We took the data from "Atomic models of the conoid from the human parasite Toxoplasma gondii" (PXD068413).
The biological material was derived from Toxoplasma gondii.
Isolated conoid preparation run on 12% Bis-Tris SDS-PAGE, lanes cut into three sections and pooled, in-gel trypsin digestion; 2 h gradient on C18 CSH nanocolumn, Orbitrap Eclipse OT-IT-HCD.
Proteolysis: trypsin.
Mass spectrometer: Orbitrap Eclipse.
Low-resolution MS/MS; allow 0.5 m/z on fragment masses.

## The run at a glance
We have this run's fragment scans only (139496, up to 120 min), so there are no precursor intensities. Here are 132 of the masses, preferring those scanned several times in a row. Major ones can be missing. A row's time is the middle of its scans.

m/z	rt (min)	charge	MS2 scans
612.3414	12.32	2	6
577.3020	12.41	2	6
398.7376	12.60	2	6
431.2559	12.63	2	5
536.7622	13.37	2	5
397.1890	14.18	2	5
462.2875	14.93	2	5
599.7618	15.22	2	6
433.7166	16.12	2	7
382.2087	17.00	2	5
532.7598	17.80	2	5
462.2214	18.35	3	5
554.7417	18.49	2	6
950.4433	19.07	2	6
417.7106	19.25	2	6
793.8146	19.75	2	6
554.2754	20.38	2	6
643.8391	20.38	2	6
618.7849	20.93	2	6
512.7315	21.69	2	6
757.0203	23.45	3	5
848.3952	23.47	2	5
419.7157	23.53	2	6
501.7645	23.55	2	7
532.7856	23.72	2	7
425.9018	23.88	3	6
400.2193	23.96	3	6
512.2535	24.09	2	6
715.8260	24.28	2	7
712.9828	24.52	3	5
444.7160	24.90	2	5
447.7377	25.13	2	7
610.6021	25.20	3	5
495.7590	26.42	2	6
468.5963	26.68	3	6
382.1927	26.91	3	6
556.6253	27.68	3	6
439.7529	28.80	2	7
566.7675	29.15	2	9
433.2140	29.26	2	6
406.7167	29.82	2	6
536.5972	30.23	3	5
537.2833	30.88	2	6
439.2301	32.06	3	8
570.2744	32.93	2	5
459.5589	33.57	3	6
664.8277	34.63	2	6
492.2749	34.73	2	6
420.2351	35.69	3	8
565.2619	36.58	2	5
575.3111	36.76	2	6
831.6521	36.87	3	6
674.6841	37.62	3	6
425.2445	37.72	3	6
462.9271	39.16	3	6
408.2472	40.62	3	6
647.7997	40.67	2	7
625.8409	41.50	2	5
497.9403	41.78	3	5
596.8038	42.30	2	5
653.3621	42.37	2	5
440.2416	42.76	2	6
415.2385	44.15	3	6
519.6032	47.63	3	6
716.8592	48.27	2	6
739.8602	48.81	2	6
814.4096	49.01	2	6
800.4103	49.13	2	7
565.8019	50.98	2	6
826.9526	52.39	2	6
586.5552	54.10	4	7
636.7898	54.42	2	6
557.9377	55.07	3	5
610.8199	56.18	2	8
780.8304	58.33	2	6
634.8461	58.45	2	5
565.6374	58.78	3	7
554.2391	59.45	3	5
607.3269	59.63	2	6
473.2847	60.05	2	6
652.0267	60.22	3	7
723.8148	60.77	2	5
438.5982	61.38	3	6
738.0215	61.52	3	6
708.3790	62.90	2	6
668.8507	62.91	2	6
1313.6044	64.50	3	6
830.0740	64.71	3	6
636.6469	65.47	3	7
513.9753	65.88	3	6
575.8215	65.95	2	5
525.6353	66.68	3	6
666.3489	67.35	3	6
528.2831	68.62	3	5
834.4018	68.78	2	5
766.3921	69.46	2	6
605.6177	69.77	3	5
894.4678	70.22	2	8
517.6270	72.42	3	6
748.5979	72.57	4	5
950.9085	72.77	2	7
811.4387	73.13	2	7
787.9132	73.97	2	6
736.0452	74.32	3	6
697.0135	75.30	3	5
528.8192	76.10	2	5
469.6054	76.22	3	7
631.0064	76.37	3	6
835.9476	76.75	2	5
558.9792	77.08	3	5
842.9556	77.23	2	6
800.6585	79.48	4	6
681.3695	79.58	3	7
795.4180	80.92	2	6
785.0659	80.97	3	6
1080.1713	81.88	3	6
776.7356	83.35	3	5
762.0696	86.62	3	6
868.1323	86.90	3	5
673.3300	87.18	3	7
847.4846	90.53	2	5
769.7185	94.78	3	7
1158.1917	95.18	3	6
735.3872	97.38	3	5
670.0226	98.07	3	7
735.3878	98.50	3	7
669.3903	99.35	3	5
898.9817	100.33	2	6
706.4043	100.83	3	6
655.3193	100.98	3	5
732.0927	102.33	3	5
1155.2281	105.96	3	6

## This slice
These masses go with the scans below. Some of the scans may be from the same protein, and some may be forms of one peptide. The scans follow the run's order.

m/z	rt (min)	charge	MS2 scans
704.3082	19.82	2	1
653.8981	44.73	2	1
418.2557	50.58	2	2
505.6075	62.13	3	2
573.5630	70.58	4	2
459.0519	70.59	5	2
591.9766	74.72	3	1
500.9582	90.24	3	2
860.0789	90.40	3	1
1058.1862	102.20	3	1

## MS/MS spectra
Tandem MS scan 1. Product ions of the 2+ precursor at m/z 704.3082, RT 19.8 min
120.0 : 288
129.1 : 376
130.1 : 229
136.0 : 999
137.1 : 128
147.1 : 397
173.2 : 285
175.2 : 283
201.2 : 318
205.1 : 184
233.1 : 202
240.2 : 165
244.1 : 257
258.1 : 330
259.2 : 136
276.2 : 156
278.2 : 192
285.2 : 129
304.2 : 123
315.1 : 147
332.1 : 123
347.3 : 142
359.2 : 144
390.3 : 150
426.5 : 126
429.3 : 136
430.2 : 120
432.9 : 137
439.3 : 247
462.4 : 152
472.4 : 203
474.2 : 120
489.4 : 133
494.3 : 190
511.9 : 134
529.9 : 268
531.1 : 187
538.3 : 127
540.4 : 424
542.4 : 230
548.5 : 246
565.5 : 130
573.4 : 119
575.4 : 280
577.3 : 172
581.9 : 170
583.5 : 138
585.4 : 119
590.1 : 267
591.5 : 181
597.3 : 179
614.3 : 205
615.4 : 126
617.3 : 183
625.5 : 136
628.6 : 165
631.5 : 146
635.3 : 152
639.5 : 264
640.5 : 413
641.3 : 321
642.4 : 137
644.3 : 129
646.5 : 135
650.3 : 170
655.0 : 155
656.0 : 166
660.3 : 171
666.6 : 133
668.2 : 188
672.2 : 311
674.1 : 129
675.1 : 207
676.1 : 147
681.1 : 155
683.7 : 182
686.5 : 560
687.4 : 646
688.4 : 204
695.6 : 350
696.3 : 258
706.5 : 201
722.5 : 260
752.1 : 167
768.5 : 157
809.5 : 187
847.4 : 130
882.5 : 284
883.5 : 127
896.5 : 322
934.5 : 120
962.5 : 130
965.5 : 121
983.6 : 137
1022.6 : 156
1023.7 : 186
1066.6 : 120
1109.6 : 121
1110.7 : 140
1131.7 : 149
Fragment matches: y4 at 540.4, b5 at 640.5, y1 at 147.1, y1-H2O at 129.1, p-H2O++ at 695.6, y7 at 882.5, y5 at 639.5, y3 at 439.3, b2 at 278.2, y6 at 768.5, y2 at 276.2, y7 isotope at 883.5
Likeliest peptide: YNTM[+15.9949]NEVTYEK (0.99)

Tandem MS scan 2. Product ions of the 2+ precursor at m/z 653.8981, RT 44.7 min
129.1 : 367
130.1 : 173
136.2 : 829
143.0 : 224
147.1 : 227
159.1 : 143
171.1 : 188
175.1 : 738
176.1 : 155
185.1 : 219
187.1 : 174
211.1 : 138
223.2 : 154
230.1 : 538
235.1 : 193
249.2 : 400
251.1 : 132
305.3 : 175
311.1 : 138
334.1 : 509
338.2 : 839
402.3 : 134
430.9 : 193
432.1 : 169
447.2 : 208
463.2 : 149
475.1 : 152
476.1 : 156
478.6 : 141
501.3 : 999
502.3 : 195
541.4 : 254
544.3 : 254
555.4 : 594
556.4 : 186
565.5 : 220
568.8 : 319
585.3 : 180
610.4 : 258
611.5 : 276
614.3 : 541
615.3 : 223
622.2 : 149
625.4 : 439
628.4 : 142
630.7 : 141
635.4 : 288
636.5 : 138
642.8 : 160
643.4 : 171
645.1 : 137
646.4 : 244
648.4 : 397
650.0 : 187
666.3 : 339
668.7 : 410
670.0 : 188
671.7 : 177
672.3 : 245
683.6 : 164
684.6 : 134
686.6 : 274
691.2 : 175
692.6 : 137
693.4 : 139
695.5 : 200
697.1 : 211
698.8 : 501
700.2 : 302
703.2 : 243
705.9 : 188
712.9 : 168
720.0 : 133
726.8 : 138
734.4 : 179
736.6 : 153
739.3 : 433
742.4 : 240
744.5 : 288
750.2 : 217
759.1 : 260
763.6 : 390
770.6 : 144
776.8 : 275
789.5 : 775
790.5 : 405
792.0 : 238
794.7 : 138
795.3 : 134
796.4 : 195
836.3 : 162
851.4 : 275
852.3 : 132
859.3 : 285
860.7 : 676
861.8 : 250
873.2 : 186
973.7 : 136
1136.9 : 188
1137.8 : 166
Fragment matches: immonium Y at 136.2, y7 at 789.5, y8 at 860.7, y5 at 555.4, b3 at 334.1, y7 isotope at 790.5, y1-H2O at 129.1, y10++ at 568.8, y8 isotope at 861.8, y1 at 147.1, a2 at 143.0, b4 at 447.2, y8++ at 430.9, b2 at 171.1, y5 isotope at 556.4, b7-H2O at 734.4, p-H2O++ at 645.1, y6 at 692.6, y9 at 973.7
Likeliest peptide: AVYIAPHPLVVK (0.99)

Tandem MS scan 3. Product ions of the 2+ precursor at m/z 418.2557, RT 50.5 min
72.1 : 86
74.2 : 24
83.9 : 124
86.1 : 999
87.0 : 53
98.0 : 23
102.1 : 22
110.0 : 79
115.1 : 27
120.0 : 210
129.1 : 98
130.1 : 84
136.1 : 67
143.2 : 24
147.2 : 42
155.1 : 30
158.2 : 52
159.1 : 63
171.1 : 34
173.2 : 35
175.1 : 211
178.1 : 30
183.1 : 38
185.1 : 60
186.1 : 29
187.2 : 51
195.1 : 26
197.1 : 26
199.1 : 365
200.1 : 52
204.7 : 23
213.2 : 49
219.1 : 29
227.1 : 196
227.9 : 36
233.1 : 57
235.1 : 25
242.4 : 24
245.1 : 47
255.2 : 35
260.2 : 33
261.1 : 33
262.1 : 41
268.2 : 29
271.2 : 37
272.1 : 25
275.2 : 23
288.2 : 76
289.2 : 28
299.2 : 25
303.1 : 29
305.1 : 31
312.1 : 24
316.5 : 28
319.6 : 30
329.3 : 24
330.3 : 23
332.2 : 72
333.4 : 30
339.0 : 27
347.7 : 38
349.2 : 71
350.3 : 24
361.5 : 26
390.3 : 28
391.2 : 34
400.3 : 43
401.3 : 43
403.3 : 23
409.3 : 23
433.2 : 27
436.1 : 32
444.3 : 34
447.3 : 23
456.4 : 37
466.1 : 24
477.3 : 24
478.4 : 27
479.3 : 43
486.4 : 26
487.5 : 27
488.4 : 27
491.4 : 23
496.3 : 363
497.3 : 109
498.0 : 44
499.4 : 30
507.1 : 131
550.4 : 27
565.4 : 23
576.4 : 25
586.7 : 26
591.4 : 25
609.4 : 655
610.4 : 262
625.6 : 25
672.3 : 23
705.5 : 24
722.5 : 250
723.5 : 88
Fragment matches: y5 at 609.4, a2 at 199.1, y4 at 496.3, y5 isotope at 610.4, y6 at 722.5, y1 at 175.1, immonium F at 120.0, b2 at 227.1, y4 isotope at 497.3, y6 isotope at 723.5, y3-NH3 at 332.2, y3 at 349.2, y1-NH3 at 158.2, y2 at 262.1, y6-NH3 at 705.5, y3 isotope at 350.3
Likeliest peptide: ILIFSSR (0.60); alternatively LLLFSSR (0.30)

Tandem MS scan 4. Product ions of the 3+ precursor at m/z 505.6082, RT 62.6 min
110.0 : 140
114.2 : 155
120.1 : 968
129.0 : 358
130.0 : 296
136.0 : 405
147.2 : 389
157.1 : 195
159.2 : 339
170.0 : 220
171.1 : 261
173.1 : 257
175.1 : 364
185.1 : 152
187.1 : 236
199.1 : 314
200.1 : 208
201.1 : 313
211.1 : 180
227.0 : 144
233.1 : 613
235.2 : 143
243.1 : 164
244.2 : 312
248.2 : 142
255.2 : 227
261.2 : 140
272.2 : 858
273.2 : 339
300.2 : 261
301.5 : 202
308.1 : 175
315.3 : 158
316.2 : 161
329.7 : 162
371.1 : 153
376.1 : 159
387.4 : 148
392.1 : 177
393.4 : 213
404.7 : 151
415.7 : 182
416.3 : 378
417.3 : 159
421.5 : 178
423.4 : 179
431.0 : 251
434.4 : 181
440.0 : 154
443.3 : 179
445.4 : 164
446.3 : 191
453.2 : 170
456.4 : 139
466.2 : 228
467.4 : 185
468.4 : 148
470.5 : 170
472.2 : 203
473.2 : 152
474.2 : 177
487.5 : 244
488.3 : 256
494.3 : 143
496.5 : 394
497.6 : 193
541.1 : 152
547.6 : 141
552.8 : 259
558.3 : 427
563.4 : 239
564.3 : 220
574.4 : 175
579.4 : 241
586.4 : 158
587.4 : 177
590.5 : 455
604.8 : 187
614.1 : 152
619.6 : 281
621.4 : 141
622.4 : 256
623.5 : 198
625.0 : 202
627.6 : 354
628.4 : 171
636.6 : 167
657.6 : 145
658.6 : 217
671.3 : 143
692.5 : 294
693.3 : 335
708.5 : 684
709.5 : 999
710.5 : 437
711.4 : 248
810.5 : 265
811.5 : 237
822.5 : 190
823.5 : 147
Fragment matches: no assignments
Likeliest peptide: no peptide assigned

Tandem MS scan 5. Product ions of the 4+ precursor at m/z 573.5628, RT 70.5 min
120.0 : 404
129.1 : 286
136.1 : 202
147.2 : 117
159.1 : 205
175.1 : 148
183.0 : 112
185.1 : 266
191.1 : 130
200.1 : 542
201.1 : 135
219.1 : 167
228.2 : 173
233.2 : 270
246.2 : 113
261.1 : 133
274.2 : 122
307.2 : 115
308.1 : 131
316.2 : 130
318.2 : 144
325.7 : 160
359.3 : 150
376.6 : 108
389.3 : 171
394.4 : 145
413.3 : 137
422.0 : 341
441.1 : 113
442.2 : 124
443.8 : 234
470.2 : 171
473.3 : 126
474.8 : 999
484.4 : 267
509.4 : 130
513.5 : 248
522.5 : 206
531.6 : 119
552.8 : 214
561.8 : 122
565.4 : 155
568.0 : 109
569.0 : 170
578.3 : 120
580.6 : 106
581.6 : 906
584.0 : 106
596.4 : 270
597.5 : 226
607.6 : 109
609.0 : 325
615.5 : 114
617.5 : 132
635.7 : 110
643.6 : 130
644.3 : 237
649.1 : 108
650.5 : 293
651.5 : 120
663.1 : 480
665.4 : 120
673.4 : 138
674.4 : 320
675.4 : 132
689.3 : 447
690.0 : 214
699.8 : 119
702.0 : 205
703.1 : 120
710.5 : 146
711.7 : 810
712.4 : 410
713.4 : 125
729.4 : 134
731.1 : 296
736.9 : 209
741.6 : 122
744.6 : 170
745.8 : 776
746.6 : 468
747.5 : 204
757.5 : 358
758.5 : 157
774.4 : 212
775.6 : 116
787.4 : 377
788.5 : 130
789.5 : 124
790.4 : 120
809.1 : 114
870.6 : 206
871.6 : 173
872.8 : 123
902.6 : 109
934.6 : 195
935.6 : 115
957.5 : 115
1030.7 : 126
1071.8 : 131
Fragment matches: y13+++ at 474.8, y11++ at 581.6, y13++ at 711.7, y12++ at 663.1, immonium F at 120.0, y7 at 787.4, b7 at 757.5, b19+++ at 674.4, y6 at 650.5, b9++ at 484.4, y5 at 513.5, b6 at 644.3, y10++ at 552.8, b8 at 870.6, b2 at 159.1, immonium Y at 136.1, b7 isotope at 758.5, y1 at 175.1, y7 isotope at 788.5, b3 at 274.2, y6 isotope at 651.5, y9 at 957.5
Likeliest peptide: TGDLKELLPYGFAVHHAGLPR (0.99)

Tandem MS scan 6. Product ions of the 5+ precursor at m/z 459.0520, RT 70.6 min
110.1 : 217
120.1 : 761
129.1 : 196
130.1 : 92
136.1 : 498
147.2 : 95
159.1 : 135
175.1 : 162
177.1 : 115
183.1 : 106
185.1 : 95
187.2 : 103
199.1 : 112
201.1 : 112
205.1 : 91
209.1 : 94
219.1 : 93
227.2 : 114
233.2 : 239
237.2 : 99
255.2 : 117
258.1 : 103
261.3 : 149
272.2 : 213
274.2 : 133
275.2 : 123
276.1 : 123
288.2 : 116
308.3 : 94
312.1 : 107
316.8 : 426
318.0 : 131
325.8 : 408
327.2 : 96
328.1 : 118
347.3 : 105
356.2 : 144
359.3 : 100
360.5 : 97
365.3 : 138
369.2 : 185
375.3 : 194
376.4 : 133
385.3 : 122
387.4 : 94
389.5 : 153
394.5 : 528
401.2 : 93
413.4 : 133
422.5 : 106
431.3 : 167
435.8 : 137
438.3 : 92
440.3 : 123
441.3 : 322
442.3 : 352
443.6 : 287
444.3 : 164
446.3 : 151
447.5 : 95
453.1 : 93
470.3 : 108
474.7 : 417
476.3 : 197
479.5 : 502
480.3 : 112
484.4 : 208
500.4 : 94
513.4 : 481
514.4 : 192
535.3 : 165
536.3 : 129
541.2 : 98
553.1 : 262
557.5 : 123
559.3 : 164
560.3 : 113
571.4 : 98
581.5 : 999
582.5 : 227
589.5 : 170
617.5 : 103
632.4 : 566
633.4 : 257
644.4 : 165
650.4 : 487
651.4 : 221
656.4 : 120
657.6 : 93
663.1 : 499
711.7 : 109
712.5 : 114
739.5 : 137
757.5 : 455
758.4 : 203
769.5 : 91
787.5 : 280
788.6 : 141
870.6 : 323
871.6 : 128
Same neutral mass as scan 5, in a different charge state and at about the same time. Recurring here: that scan's y5, y6, y7, y10++, y11++, y12++, y13++ and y13+++.
Fragment matches: y11++ at 581.5, immonium F at 120.1, y6-H2O at 632.4, y7++ at 394.5, y9++ at 479.5, y12++ at 663.1, immonium Y at 136.1, y6 at 650.4, y5 at 513.4, b7 at 757.5, y13+++ at 474.7, y6++ at 325.8, y4 at 442.3, b8 at 870.6, y7 at 787.5, y10++ at 553.1, y6 isotope at 651.4, immonium H at 110.1, y2 at 272.2, b9++ at 484.4, b7 isotope at 758.4, y5 isotope at 514.4, b4-H2O or y10+++ at 369.2, b6 at 644.4, y1 at 175.1, y7 isotope at 788.6, b7-H2O at 739.5, b2 at 159.1, b3 at 274.2, b8 isotope at 871.6, y3 at 385.3, y2-NH3 at 255.2, y13++ at 711.7, y7-H2O at 769.5
Likeliest peptide: TGDLKELLPYGFAVHHAGLPR (0.99)

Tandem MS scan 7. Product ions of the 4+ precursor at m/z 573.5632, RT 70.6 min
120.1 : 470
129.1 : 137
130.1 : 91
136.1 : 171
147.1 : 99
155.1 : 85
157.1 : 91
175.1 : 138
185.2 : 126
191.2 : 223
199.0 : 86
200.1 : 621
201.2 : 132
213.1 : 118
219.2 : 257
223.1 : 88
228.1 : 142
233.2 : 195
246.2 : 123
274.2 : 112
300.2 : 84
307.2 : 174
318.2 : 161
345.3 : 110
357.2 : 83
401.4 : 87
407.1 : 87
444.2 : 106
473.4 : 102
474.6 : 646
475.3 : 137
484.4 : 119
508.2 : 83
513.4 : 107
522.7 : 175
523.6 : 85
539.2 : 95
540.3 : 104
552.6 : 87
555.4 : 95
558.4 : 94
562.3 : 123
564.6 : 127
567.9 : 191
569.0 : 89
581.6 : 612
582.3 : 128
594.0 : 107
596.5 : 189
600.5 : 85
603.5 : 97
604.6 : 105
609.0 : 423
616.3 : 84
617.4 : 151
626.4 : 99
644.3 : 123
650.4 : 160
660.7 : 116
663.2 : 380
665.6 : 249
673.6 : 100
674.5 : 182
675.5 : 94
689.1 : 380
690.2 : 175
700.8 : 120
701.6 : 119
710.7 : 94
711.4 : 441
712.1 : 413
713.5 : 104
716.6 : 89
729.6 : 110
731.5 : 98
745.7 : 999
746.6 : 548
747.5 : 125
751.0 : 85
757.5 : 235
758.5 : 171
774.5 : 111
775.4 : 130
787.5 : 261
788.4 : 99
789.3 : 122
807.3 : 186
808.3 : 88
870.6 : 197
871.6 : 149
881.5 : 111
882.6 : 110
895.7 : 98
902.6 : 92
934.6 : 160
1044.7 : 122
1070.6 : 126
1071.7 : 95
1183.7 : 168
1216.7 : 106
Same neutral mass as scan 6, in a different charge state and at about the same time. The peaks in common include that scan's y1, y5, y6, y7, y11++, y12++, y13++ and y13+++.
Fragment matches: y13+++ at 474.6, y11++ at 581.6, immonium F at 120.1, y13++ at 711.4, y12++ at 663.2, y7 at 787.5, b7 at 757.5, b8 at 870.6, immonium Y at 136.1, y6 at 650.4, y1 at 175.1, a3 at 246.2, b6 at 644.3, b9++ at 484.4, b3 at 274.2, y5 at 513.4, y7 isotope at 788.4, y1-H2O at 157.1
Likeliest peptide: TGDLKELLPYGFAVHHAGLPR (0.99)

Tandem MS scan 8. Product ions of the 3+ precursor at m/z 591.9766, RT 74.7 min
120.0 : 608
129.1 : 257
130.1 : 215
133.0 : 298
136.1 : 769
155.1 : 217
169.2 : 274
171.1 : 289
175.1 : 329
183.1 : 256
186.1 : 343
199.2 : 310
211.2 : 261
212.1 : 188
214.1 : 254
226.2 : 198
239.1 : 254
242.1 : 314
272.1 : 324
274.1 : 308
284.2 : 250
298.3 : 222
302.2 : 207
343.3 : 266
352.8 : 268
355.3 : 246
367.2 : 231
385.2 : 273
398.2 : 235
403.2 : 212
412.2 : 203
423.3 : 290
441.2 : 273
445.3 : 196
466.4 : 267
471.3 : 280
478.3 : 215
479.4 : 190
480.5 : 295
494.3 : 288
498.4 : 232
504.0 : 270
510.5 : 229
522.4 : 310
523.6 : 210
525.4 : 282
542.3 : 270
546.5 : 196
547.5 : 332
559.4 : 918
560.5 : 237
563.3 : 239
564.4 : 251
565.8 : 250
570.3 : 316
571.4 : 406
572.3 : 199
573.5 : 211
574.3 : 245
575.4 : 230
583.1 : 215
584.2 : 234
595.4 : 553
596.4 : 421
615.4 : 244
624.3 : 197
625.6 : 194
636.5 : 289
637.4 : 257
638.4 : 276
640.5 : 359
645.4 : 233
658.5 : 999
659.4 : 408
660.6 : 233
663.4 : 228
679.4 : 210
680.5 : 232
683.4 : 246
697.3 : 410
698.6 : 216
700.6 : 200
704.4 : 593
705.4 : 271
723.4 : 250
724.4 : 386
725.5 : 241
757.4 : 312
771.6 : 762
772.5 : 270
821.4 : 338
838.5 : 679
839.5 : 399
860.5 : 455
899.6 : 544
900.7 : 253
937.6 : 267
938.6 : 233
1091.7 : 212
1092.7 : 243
Fragment matches: y7 at 838.5, immonium F at 120.0, y7 isotope at 839.5, y6 at 724.4, a2 at 186.1, y1 at 175.1, b5 at 570.3, y4 at 522.4, y3 at 423.3, b4 at 471.3, y8 at 937.6, b3 at 343.3, b2 at 214.1, b7-NH3 at 723.4, b6 at 683.4, y10 at 1091.7, y10++ at 546.5
Likeliest peptide: NVEQVLGPVNSDVFTR (0.99)

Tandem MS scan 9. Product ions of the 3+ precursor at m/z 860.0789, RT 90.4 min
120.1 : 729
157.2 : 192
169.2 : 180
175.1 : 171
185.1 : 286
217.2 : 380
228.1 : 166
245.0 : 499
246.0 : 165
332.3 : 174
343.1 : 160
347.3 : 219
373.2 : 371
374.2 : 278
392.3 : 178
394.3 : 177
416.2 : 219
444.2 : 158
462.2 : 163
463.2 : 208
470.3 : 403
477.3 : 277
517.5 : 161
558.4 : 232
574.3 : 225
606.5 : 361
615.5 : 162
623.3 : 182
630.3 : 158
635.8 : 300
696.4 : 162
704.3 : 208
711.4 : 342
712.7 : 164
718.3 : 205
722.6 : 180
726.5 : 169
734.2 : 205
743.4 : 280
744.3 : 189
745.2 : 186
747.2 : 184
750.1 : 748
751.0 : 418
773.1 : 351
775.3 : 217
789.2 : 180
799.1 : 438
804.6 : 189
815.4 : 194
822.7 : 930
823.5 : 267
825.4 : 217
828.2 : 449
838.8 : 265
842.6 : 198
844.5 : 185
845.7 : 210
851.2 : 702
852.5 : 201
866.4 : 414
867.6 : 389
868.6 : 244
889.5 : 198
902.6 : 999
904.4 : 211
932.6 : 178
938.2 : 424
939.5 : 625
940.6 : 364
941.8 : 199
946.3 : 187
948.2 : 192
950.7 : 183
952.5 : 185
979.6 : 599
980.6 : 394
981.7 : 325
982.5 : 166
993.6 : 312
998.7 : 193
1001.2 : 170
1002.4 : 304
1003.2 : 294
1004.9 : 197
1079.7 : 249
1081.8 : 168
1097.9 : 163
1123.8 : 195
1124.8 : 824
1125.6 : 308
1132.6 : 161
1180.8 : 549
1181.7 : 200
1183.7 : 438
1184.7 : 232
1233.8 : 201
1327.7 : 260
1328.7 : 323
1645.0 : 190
Fragment matches: y16++ at 902.6, y15++ or y22+++ at 822.7, y20+++ at 750.1, immonium F at 120.1, y9 at 939.5, y21+++ at 799.1, y11 at 1183.7, y17++ at 938.2, y9++ at 470.3, y9 isotope at 940.6, y6 at 606.5, y18++ at 1002.4, y12++ at 635.8, b2 at 185.1, y7 at 743.4, y5 at 477.3, y11 isotope at 1184.7, b5-H2O at 558.4, b7 at 775.3, y8-NH3 at 825.4, b6 at 704.3, y8 at 842.6, a2 or y1-H2O at 157.2, b13++ at 747.2, b3 at 332.3, y1 at 175.1
Likeliest peptide: LAFPFQAC[+57.0215]PFESPFPVHEGGSTR (0.99)

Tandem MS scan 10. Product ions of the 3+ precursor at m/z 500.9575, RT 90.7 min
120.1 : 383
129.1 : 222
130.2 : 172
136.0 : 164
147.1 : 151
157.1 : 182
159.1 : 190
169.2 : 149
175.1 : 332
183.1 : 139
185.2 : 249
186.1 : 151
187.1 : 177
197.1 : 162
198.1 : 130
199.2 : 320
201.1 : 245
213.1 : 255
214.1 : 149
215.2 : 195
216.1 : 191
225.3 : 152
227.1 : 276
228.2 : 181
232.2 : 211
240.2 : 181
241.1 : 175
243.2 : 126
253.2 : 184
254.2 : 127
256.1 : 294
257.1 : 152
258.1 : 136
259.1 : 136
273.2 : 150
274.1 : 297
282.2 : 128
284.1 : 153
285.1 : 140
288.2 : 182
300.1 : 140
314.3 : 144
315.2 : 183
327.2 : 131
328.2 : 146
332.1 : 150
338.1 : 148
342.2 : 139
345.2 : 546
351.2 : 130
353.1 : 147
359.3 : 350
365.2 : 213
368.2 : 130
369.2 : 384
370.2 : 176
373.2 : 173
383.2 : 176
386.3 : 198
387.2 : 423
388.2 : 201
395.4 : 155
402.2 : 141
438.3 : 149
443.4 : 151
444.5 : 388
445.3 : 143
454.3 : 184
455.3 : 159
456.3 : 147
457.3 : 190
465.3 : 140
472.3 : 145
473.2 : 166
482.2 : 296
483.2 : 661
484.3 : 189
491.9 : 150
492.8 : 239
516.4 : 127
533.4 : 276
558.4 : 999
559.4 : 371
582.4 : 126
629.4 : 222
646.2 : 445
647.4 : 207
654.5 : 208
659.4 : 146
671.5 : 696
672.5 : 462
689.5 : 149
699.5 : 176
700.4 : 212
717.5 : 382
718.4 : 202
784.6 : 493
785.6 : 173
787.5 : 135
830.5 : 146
Fragment matches: y5 at 558.4, y6 at 671.5, y3 at 345.2, y7 at 784.6, y4 at 444.5, b4-NH3 at 369.2, b7 at 717.5, y5 isotope at 559.4, b7++ at 359.3, y1 at 175.1, b5 at 533.4, b6-NH3 at 629.4, y2 at 232.2, b7 isotope at 718.4, b4 at 386.3, y2-NH3 at 215.2, b3 at 315.2, y7 isotope at 785.6, b8 at 830.5, b9++ at 472.3, y4 isotope at 445.3
Likeliest peptide: TNVAM[+15.9949]LAILNVIGR (0.99)

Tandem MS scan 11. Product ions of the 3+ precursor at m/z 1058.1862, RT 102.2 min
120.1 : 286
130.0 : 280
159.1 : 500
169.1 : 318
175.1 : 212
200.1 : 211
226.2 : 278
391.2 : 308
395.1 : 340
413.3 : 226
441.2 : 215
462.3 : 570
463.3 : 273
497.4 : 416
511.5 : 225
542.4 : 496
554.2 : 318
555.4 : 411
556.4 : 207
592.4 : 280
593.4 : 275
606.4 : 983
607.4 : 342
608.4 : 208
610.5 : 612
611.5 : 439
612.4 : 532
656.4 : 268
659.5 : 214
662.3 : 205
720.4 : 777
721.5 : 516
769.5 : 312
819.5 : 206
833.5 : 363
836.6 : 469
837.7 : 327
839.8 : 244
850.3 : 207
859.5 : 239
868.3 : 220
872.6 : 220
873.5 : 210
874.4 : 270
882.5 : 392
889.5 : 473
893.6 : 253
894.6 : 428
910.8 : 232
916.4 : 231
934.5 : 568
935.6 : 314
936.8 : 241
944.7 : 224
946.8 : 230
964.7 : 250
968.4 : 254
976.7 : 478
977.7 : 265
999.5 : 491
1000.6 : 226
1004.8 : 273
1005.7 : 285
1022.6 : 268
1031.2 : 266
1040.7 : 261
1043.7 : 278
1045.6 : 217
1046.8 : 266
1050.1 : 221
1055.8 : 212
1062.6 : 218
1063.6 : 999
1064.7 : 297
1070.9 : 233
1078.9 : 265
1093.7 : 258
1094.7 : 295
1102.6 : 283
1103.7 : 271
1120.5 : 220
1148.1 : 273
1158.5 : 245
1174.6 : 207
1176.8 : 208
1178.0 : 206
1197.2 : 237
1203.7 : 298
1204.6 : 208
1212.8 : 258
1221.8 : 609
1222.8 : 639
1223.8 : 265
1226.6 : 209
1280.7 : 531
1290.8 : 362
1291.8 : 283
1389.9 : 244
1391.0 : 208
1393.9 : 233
Fragment matches: y9 at 1063.6, y5 at 606.4, y6 at 720.4, b6 at 610.5, b11 at 1221.8, y8 at 934.5, immonium W at 159.1, y17++ at 976.7, b8 at 836.6, b5 at 497.4, y7 at 833.5, y11 at 1290.8, y5 isotope at 607.4, b8 isotope at 837.7, y8 isotope at 935.6, b11-H2O at 1203.7, y9 isotope at 1064.7, immonium F at 120.1, y11 isotope at 1291.8, b6-H2O at 592.4, b2 at 226.2, b9 at 1022.6, b19-H2O++ at 1046.8, y18++ at 1040.7, b10 at 1093.7, b13 or y12 at 1389.9, y9-H2O at 1045.6, b19++ at 1055.8, b11-H2O isotope at 1204.6, y10 at 1176.8
Likeliest peptide: QPISALPEWAQPAFSC[+57.0215]VNIETLNPM[+15.9949]QSK (0.99)

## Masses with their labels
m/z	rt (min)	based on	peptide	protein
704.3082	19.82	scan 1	YNTM[+15.9949]NEVTYEK	Activating signal cointegrator 1 complex subunit 3 family 1 ASCC3L1, putative (S8G5E6)
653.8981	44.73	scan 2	AVYIAPHPLVVK	Activating signal cointegrator 1 complex subunit 3 family 1 ASCC3L1, putative (S8G5E6)
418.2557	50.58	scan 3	ILIFSSR (I or L uncertain)	-
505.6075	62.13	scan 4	unassigned	-
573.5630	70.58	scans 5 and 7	TGDLKELLPYGFAVHHAGLPR	Activating signal cointegrator 1 complex subunit 3 family 1 ASCC3L1, putative (S8G5E6)
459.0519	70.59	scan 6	TGDLKELLPYGFAVHHAGLPR	Activating signal cointegrator 1 complex subunit 3 family 1 ASCC3L1, putative (S8G5E6)
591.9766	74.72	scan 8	NVEQVLGPVNSDVFTR	Activating signal cointegrator 1 complex subunit 3 family 1 ASCC3L1, putative (S8G5E6)
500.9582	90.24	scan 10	TNVAM[+15.9949]LAILNVIGR	Activating signal cointegrator 1 complex subunit 3 family 1 ASCC3L1, putative (S8G5E6)
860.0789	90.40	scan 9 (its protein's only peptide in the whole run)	LAFPFQAC[+57.0215]PFESPFPVHEGGSTR	DUF7164 domain-containing protein (S8GBY5) (rests on one peptide)
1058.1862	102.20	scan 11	QPISALPEWAQPAFSC[+57.0215]VNIETLNPM[+15.9949]QSK	Activating signal cointegrator 1 complex subunit 3 family 1 ASCC3L1, putative (S8G5E6)

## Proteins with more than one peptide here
- Scans 1, 2, 5, 6, 7, 8, 10 and 11: 6 peptides of Activating signal cointegrator 1 complex subunit 3 family 1 ASCC3L1, putative (TGME49_223390, S8G5E6). These scans cover residues 155-170, 512-539, 563-576, 755-765, 825-845 and 1432-1443 of its 2207 residues.